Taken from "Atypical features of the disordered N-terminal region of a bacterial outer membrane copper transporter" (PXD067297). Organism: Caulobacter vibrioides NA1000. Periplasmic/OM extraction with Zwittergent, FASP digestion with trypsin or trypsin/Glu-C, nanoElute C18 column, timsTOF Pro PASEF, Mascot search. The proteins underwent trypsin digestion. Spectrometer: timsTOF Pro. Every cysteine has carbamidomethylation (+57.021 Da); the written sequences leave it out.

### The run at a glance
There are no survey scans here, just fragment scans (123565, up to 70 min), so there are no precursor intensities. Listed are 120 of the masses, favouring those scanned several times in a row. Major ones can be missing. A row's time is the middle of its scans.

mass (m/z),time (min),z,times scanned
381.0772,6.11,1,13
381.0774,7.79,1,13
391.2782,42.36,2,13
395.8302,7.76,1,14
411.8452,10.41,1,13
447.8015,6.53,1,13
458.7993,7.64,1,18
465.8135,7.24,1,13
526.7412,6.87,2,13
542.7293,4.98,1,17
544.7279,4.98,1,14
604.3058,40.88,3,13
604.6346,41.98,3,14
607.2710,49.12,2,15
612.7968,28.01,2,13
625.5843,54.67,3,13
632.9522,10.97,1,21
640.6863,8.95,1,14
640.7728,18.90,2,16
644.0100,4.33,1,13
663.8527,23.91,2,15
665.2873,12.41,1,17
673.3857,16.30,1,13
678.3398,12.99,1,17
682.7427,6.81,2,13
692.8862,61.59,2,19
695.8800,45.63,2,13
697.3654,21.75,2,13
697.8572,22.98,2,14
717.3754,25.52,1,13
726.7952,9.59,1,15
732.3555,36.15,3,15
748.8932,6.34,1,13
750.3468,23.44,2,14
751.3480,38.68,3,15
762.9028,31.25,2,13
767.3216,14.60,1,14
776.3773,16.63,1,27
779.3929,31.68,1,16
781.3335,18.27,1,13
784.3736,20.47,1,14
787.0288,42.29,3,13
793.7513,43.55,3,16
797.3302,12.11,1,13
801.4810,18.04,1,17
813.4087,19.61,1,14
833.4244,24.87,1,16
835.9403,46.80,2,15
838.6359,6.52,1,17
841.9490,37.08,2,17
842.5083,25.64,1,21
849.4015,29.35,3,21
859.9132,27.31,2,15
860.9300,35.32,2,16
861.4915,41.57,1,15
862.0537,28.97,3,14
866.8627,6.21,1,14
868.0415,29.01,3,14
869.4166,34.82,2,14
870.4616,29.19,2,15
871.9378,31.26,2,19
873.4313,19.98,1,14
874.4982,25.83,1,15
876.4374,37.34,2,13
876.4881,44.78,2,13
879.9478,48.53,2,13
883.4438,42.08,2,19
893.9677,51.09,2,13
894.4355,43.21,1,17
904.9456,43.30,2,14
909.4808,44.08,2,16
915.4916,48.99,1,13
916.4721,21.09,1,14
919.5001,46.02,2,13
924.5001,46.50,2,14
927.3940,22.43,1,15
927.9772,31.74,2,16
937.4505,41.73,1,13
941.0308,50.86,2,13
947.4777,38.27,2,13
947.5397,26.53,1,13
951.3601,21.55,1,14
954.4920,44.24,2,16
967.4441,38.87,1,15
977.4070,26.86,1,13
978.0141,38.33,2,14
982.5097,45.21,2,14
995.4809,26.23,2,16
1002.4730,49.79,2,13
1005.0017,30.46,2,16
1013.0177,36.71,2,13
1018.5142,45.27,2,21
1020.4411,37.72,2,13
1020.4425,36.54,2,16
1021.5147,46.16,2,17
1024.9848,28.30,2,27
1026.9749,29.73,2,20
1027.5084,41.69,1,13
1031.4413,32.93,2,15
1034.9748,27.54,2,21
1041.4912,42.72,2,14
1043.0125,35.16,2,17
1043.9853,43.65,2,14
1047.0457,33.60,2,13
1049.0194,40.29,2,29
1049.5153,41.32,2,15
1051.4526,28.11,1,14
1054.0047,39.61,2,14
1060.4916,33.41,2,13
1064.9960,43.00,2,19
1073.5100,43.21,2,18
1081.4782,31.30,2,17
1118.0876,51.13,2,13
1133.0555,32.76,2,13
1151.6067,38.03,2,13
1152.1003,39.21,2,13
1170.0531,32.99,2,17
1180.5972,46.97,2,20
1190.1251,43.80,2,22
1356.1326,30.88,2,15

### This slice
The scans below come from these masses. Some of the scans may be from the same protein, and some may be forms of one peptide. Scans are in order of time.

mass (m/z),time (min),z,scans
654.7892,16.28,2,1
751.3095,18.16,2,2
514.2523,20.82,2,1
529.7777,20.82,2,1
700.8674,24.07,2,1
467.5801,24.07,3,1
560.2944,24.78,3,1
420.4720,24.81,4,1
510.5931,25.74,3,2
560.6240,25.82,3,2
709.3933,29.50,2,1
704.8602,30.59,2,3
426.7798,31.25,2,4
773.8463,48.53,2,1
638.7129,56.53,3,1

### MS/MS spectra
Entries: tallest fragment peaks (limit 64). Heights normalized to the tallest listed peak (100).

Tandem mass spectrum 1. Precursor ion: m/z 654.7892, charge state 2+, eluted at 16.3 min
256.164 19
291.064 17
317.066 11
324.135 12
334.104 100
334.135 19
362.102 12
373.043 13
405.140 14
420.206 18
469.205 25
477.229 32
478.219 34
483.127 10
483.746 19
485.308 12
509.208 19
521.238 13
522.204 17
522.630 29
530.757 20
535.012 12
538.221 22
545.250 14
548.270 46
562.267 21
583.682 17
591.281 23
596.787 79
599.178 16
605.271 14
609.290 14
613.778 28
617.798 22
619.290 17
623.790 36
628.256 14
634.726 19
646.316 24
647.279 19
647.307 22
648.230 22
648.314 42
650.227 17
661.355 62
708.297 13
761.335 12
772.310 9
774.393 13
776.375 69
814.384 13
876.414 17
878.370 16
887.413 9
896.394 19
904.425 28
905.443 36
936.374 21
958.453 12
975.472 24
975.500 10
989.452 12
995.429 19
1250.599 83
Fragment matches: y4 = 420.206 | y5 +G = 477.229 | y6 +A = 548.270 | y7 +L = 661.355 | y8 +D = 776.375 | y9 +Q = 904.425 | y10 +A = 975.472 | b3 +ADM(ox) = 334.104 | b4 +A = 405.140 | b6 +QD = 648.230 | y9-NH3 = 887.413 | y10-NH3 = 958.453 | b5-CH4SO = 469.205
Rank 1: ADM(ox)AQDLAGGSEK
Match confidence: 99%
From: NAD(+) diphosphatase (CCNA_00267, A0A0H3C5J2)

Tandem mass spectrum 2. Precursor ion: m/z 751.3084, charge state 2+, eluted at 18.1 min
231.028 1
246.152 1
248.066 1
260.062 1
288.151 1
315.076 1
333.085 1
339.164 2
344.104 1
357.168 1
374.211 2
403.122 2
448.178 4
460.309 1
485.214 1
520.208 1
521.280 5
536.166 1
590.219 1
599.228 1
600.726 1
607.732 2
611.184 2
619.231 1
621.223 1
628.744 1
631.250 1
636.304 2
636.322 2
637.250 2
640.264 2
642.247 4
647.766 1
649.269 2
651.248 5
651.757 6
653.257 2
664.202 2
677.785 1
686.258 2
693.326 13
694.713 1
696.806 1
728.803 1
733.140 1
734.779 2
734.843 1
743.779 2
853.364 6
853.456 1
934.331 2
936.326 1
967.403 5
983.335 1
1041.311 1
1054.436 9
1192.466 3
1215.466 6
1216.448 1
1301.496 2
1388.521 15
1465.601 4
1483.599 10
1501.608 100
Fragment matches: y2 +AR = 246.152 | y3 +Q = 374.211 | y4 +F = 521.280 | y5 +D = 636.304 | y6 +G = 693.326 | y7 +C = 853.364 | y8 +N = 967.403 | y9 +S = 1054.436 | y10++ +C = 607.732 | y11 +S = 1301.496 | y11++ = 651.248 | y12 +S = 1388.521 | b3 +ISS = 288.151 | b4 +C = 448.178 | b6 +SN = 649.269 | y10-NH3++ = 599.228 | y11-H2O++ = 642.247 | y12-NH3++ = 686.258 | b6-H2O = 631.250 | precursor = 1501.608 | CGD internal = 333.085
Rank 1: ISSCSNCGDFQAR
Match confidence: 99%
From: Serine--tRNA ligase (serS, B8GX53)

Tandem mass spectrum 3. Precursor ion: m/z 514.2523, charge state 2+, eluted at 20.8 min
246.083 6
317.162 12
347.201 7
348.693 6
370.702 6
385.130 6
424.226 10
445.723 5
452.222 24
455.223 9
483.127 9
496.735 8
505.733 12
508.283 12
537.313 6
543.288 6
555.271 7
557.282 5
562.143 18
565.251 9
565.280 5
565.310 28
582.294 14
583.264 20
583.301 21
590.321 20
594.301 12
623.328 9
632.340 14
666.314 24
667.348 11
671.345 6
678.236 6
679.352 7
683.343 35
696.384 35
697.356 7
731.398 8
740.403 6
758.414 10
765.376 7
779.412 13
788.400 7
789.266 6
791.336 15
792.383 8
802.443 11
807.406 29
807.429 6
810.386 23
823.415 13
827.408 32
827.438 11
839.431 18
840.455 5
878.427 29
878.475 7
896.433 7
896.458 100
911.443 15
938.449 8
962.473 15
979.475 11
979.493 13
Fragment matches: y6 = 582.294 | y7 +T = 683.343 | y9 +GV = 839.431 | y10 +G = 896.458 | b6 = 583.264 | b9 +IGG = 810.386 | b10 +Q = 938.449 | y6-NH3 = 565.280 | y7-NH3 = 666.314 | y8-NH3 = 765.376 | b6-H2O = 565.251 | b9-H2O = 792.383 | a6 = 555.271 | precursor-NH3++ = 505.733
Rank 1: MGGVTHIGGQA
Match confidence: 99%
From: Serine--tRNA ligase (serS, B8GX53)

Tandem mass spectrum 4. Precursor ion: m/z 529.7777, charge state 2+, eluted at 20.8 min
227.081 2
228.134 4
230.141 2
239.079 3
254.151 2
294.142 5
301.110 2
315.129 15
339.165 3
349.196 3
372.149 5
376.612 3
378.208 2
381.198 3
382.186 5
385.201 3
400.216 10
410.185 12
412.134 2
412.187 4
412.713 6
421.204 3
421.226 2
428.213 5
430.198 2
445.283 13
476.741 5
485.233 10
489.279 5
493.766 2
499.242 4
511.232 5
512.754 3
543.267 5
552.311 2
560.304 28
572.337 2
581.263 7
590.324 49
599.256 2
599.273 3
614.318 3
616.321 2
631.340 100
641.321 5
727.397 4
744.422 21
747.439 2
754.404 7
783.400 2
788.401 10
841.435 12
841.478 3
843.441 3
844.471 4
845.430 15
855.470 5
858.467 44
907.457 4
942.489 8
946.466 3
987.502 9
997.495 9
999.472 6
Fragment matches: y5 = 560.304 | y6 +A = 631.340 | y7 +L = 744.422 | y8 +N = 858.467 | y9 +E = 987.502 | b3 +AEN = 315.129 | b4 +L = 428.213 | y6-NH3 = 614.318 | y7-NH3 = 727.397 | y8-NH3 = 841.435 | y8-NH3++ = 421.226 | a4 = 400.216 | NL internal = 228.134 | ADGQ internal = 372.149
Rank 1: AENLADGQLK
Match confidence: 99%
From: Serine--tRNA ligase (serS, B8GX53)

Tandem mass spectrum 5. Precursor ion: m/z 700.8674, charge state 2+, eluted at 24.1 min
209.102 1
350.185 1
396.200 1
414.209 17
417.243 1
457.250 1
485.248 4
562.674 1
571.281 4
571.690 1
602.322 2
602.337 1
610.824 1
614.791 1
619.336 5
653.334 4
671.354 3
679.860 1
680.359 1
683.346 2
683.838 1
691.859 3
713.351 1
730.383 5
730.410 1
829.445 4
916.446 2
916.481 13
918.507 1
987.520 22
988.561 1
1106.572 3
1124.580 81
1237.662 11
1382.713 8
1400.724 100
Fragment matches: y3 +LER = 417.243 | y5 +NA = 602.322 | y6 +Q = 730.383 | y7 +V = 829.445 | y8 +S = 916.481 | y9 +A = 987.520 | y10 +H = 1124.580 | y11 +I = 1237.662 | y11++ = 619.336 | b3 +YIH = 414.209 | b4 +A = 485.248 | b6 +SV = 671.354 | y6-NH3 = 713.351 | y10-H2O = 1106.572 | y11-NH3++ = 610.824 | b3-H2O = 396.200 | b6-H2O = 653.334 | precursor-H2O++ = 691.859 | precursor = 1400.724 | HA internal = 209.102
Rank 1: YIHASVQNALER
Match confidence: 99%
From: Serine--tRNA ligase (serS, B8GX53)

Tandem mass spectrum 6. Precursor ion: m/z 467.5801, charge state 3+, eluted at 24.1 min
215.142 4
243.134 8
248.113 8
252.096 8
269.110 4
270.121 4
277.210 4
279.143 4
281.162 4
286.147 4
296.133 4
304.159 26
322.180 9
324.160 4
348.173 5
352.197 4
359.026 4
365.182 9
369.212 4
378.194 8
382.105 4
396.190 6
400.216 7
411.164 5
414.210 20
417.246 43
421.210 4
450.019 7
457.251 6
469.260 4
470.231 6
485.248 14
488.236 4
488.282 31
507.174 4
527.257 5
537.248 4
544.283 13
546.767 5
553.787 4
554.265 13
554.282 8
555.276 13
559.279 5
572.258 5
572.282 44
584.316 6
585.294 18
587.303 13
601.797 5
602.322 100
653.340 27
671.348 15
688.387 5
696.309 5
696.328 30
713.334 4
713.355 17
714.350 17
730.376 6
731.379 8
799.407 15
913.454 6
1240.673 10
Same neutral mass as scan 5, at another charge and at about the same time. Recurring here: that scan's b3, b4, b6, y3, y5 and y6.
Fragment matches: y2 +ER = 304.159 | y3 +L = 417.246 | y4 +A = 488.282 | y5 +N = 602.322 | y6 +Q = 730.376 | b3 +YIH = 414.210 | b4 +A = 485.248 | b5 +S = 572.282 | b6 +V = 671.348 | b7 +Q = 799.407 | b7++ = 400.216 | b8 +N = 913.454 | y2-H2O = 286.147 | y5-H2O = 584.316 | y5-NH3 = 585.294 | y6-NH3 = 713.355 | y10-H2O++ = 553.787 | y10-NH3++ = 554.282 | b5-H2O = 554.265 | b6-H2O = 653.340 | a4 = 457.251 | a5 = 544.283 | LE internal = 243.134 | HAS internal = 296.133
Rank 1: YIHASVQNALER
Match confidence: 99%
From: Serine--tRNA ligase (serS, B8GX53)

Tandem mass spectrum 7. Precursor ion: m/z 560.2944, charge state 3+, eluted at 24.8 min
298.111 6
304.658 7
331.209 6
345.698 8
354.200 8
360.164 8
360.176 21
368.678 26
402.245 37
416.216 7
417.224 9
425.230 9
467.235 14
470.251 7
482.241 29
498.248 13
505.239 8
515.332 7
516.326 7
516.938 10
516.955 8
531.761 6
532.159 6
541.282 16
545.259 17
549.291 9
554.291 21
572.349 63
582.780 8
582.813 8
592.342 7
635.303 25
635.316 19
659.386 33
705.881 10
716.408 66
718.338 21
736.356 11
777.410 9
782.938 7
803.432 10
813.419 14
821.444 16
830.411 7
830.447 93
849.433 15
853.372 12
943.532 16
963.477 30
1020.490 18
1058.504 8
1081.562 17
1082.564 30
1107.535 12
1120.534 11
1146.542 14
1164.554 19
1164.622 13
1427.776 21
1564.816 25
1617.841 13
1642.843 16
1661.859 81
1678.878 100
Fragment matches: y3 +VGR = 331.209 | y4 +A = 402.245 | y5 +L = 515.332 | y6 +G = 572.349 | y7 +S = 659.386 | y8 +G = 716.408 | y9 +N = 830.447 | y10 +L = 943.532 | y14 = 1427.776 | y15 +H = 1564.816 | b5 = 498.248 | b6 +H = 635.303 | b7 +T = 736.356 | b7++ = 368.678 | b8 +L = 849.433 | b8++ = 425.230 | b9 +N = 963.477 | b9++ = 482.241 | b10 +G = 1020.490 | b11 +S = 1107.535 | b12 +G = 1164.554 | b12++ = 582.780 | y9-NH3 = 813.419 | y12-NH3 = 1164.622 | y12-NH3++ = 582.813 | y14-NH3++ = 705.881 | b7-H2O = 718.338 | b8-H2O++ = 416.216 | b11-H2O++ = 545.259 | b12-H2O = 1146.542 | a5 = 470.251 | a8 = 821.444 | precursor-H2O+++ = 554.291 | precursor = 1678.878
Rank 1: GGHFVHTLNGSGLAVGR
Match confidence: 99%
From: Serine--tRNA ligase (serS, B8GX53)

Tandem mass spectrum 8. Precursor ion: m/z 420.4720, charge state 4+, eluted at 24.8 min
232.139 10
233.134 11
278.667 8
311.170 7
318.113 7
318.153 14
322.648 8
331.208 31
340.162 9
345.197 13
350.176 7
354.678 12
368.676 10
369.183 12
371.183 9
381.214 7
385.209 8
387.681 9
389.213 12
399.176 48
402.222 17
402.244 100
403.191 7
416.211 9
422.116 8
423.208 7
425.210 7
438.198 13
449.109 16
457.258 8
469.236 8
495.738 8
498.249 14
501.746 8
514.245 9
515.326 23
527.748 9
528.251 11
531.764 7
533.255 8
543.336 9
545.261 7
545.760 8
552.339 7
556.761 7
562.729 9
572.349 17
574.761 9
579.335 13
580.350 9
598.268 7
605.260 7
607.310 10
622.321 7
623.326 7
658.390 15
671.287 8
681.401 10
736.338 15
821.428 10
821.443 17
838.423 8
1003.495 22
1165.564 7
Same neutral mass as scan 7, in a different charge state and at about the same time. The peaks in common include that scan's b5, b7, b7++, y3, y4, y5 and y6.
Fragment matches: y2 +GR = 232.139 | y3 +V = 331.208 | y4 +A = 402.244 | y5 +L = 515.326 | y6 +G = 572.349 | b4 = 399.176 | b5 +V = 498.249 | b6++ +H = 318.153 | b7 +T = 736.338 | b7++ = 368.676 | b10-H2O++ = 501.746 | b11-H2O++ = 545.261 | b11-NH3++ = 545.760 | a4 = 371.183 | precursor-NH3++++ = 416.211
Rank 1: GGHFVHTLNGSGLAVGR
Match confidence: 99%
From: Serine--tRNA ligase (serS, B8GX53)

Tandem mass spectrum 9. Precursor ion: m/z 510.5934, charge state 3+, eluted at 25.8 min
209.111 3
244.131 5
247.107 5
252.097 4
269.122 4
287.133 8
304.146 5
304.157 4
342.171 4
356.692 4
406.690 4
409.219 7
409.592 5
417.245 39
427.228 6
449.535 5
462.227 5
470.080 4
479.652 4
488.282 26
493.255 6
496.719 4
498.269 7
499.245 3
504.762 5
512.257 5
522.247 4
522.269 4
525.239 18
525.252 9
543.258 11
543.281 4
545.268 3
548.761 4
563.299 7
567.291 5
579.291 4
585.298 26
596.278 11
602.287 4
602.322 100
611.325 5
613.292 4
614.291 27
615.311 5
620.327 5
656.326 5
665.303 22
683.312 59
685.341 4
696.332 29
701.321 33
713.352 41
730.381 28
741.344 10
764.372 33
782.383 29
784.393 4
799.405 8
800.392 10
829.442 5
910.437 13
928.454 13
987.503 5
Compared with scan 5, the neutral mass is about 129.04 Da heavier. Recurring here: scan 5's y3, y5, y6, y7 and y9. Shifted by that mass: that scan's b3 to 543.258 (b4 here), b4 to 614.291 (b5 here), b6 to 800.392 (b7 here).
Fragment matches: y2 +ER = 304.157 | y3 +L = 417.245 | y4 +A = 488.282 | y5 +N = 602.322 | y6 +Q = 730.381 | y7 +V = 829.442 | y9 +AS = 987.503 | b4 = 543.258 | b5 +A = 614.291 | b6 +S = 701.321 | b7 +V = 800.392 | b8 +Q = 928.454 | y2-NH3 = 287.133 | y5-NH3 = 585.298 | y6-NH3 = 713.352 | y6-H2O++ = 356.692 | b4-H2O = 525.239 | b5-H2O = 596.278 | b6-H2O = 683.312 | b7-H2O = 782.383 | b8-H2O = 910.437 | b10-NH3++ = 548.761 | IHAS internal = 409.219 | QNAL internal = 427.228
Rank 1: EYIHASVQNALER
Match confidence: 99%
From: Serine--tRNA ligase (serS, B8GX53)

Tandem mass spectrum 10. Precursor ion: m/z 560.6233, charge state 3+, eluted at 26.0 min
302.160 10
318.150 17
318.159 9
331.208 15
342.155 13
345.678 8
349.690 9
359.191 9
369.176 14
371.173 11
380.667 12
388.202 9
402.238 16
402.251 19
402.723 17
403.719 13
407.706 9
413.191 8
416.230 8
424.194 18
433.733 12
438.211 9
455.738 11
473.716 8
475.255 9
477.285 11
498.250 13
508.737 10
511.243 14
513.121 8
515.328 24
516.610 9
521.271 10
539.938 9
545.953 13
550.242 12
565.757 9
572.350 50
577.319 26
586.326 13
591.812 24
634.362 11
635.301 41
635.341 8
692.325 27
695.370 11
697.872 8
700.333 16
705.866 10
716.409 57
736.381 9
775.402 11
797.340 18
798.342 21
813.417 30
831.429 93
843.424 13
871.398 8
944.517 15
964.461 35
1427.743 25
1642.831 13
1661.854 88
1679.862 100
Against scan 7, this peptide measures about 0.99 Da heavier. Recurring here: scan 7's b5, b6, y3, y4, y5, y6 and y8. Moved by the same mass: scan 7's b9 to 964.461, y9 to 831.429, y10 to 944.517.
Fragment matches: y3 +VGR = 331.208 | y4 +A = 402.251 | y5 +L = 515.328 | y6 +G = 572.350 | y8 +GS = 716.409 | y9 +N(deam) = 831.429 | y10 +L = 944.517 | y12++ +HT = 591.812 | b5 = 498.250 | b6 +H = 635.301 | b6++ = 318.159 | b9 +TLN(deam) = 964.461 | b10++ +G = 511.243 | y9-H2O = 813.417 | y9-NH3++ = 407.706 | y14-H2O++ = 705.866 | precursor = 1679.862 | GHF internal = 342.155
Rank 1: GGHFVHTLN(deam)GSGLAVGR
Match confidence: 99%
From: Serine--tRNA ligase (serS, B8GX53)

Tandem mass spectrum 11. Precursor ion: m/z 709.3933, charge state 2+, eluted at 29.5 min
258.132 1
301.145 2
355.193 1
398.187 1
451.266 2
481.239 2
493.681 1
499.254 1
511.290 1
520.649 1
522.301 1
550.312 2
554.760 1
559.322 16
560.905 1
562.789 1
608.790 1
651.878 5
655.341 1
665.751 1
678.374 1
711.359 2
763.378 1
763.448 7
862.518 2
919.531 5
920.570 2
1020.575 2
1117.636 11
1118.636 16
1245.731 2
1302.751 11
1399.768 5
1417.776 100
Fragment matches: y3 +YLR = 451.266 | y4 +A = 522.301 | y6 +QI = 763.448 | y7 +V = 862.518 | y8 +G = 919.531 | y9 +T = 1020.575 | y10 +P = 1117.636 | y10++ = 559.322 | y11 +K = 1245.731 | y12 +G = 1302.751 | y12++ = 651.878 | b3 +DGK = 301.145 | b5 +PT = 499.254 | b7 +GV = 655.341 | y10-H2O++ = 550.312 | b5-H2O = 481.239 | precursor = 1417.776 | y10 iso1 = 1118.636
Rank 1: DGKPTGVQIAYLR
Match confidence: 99%
From: NAD(+) diphosphatase (CCNA_00267, A0A0H3C5J2)

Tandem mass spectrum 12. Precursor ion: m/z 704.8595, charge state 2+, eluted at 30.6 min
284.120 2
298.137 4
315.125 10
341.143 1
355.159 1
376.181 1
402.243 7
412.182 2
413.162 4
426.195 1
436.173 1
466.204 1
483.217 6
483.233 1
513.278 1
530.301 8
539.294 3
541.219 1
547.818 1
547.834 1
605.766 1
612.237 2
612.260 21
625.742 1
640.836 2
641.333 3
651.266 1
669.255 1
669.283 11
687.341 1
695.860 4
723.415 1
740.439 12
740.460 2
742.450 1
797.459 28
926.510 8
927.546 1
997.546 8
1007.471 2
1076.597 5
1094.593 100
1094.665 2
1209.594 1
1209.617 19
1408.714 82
Fragment matches: y4 = 402.243 | y5 +Q = 530.301 | y7 +PL = 740.439 | y8 +G = 797.459 | y9 +E = 926.510 | y10 +A = 997.546 | y11 +P = 1094.593 | y12 +D = 1209.617 | y13++ +A = 640.836 | b4 = 315.125 | b5 +P = 412.182 | b6 +A = 483.217 | b7 +E = 612.260 | b8 +G = 669.283 | b11 +PLQ = 1007.471 | y5-NH3 = 513.278 | y7-NH3 = 723.415 | y11-NH3++ = 539.294 | b8-H2O = 651.266 | precursor-H2O++ = 695.860 | precursor = 1408.714 | PAE internal = 298.137 | AADP internal = 355.159 | DPAE internal = 413.162 | y13++ iso1 = 641.333
Rank 1: GAADPAEGPLQGLGR
Match confidence: 99%
From: NAD(+) diphosphatase (CCNA_00267, A0A0H3C5J2)

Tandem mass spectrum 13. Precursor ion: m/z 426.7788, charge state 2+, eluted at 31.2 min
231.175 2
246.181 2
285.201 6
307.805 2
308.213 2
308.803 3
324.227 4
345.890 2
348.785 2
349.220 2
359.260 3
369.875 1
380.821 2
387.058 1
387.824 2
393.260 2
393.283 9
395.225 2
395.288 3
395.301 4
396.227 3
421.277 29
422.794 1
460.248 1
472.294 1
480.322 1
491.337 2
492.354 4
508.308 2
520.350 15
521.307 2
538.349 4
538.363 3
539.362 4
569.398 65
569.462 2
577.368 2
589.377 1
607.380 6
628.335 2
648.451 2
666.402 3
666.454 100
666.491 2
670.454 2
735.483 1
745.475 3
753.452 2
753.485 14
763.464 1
Fragment matches: y2 +VK = 246.181 | y3 +L = 359.260 | y5 +PL = 569.398 | y5++ = 285.201 | y6 +P = 666.454 | y7 +S = 753.485 | b6 = 607.380 | y7-H2O = 735.483 | b6-H2O = 589.377 | PLL internal = 324.227 | SPPL internal = 395.225 | PPLL internal = 421.277 | PPLLV internal = 520.350
Rank 1: VSPPLLVK
Match confidence: 98%
From: Serine--tRNA ligase (serS, B8GX53)

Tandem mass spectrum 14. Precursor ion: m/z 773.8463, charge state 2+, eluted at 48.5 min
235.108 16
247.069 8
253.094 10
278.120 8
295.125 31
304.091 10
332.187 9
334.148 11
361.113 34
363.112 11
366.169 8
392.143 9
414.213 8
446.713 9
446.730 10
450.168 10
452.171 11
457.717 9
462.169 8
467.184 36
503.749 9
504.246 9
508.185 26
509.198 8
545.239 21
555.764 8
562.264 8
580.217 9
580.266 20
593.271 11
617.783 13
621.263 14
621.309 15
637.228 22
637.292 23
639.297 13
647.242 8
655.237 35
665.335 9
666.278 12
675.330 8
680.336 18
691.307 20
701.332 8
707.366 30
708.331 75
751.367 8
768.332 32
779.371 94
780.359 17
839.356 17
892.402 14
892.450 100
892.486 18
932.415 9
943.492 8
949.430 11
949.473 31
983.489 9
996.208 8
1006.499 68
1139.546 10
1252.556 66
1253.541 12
Fragment matches: y2 +FE = 295.125 | y6 = 655.237 | y7 +L = 768.332 | y8 +A = 839.356 | b2 +DH = 253.094 | b4 +VD = 467.184 | b5 +L = 580.266 | b6 +G = 637.292 | b7 +A = 708.331 | b8 +A = 779.371 | b9 +L = 892.450 | b9++ = 446.730 | b10 +G = 949.473 | b11 +G = 1006.499 | b11++ = 503.749 | b13 +MD = 1252.556 | y3-H2O = 392.143 | y6-H2O = 637.228 | b3-H2O = 334.148 | b5-H2O = 562.264 | b13-H2O++ = 617.783 | b14-H2O++ = 691.307 | a7 = 680.336 | a8 = 751.367 | b11++ iso1 = 504.246
Rank 1: DHVDLGAALGGMDFE
Match confidence: 99%
From: Serine--tRNA ligase (serS, B8GX53)

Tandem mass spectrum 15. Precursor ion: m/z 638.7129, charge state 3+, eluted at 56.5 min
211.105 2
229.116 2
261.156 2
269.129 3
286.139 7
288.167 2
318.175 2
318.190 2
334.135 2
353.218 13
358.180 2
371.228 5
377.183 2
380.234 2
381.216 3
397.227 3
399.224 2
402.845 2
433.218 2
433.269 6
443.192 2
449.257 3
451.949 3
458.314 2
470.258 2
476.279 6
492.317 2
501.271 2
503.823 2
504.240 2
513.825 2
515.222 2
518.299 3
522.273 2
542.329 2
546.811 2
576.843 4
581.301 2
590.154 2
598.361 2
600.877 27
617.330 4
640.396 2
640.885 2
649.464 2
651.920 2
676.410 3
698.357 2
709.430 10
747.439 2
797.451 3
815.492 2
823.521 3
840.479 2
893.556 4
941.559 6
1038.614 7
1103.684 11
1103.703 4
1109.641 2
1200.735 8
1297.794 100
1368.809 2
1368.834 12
Fragment matches: y6 = 709.430 | y8 +AI = 893.556 | y9++ +L = 503.823 | y10 +P = 1103.684 | y11 +P = 1200.735 | y11++ = 600.877 | y12 +P = 1297.794 | y13 +A = 1368.834 | b2 +LD = 229.116 | b3 +G = 286.139 | b4 +L = 399.224 | b6 +FA = 617.330 | y12-NH3++ = 640.885 | y13-NH3++ = 676.410 | b2-H2O = 211.105 | b4-H2O = 381.216 | a4 = 371.228 | PPLAI internal = 492.317
Rank 1: LDGLFAPPPLAIAHQLIK
Match confidence: 99%
From: NAD(+) diphosphatase (CCNA_00267, A0A0H3C5J2)

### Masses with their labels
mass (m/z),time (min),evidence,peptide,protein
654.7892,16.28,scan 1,ADM(ox)AQDLAGGSEK,NAD(+) diphosphatase (A0A0H3C5J2)
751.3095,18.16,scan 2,ISSCSNCGDFQAR,serS
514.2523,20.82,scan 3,MGGVTHIGGQA,serS
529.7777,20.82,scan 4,AENLADGQLK,serS
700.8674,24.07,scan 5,YIHASVQNALER,serS
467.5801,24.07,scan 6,YIHASVQNALER,serS
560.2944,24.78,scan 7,GGHFVHTLNGSGLAVGR,serS
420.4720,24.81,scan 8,GGHFVHTLNGSGLAVGR,serS
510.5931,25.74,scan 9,EYIHASVQNALER,serS
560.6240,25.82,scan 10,GGHFVHTLN(deam)GSGLAVGR,serS
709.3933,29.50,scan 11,DGKPTGVQIAYLR,NAD(+) diphosphatase (A0A0H3C5J2)
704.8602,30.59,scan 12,GAADPAEGPLQGLGR,NAD(+) diphosphatase (A0A0H3C5J2)
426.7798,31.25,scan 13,VSPPLLVK,serS
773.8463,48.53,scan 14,DHVDLGAALGGMDFE,serS
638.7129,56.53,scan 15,LDGLFAPPPLAIAHQLIK,NAD(+) diphosphatase (A0A0H3C5J2)

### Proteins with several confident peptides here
- Scans 1, 11, 12 and 15: 4 peptides of NAD(+) diphosphatase (CCNA_00267, A0A0H3C5J2). These scans cover residues 56-81, 100-114 and 290-307 of its 313 residues.
- Scans 2, 3, 4, 5, 6, 7, 8, 9, 10, 13 and 14: 8 peptides of Serine--tRNA ligase (serS, B8GX53). These scans cover residues 90-99, 144-158, 199-206, 267-279, 405-417, 430-446 and 472-482 of its 482 residues.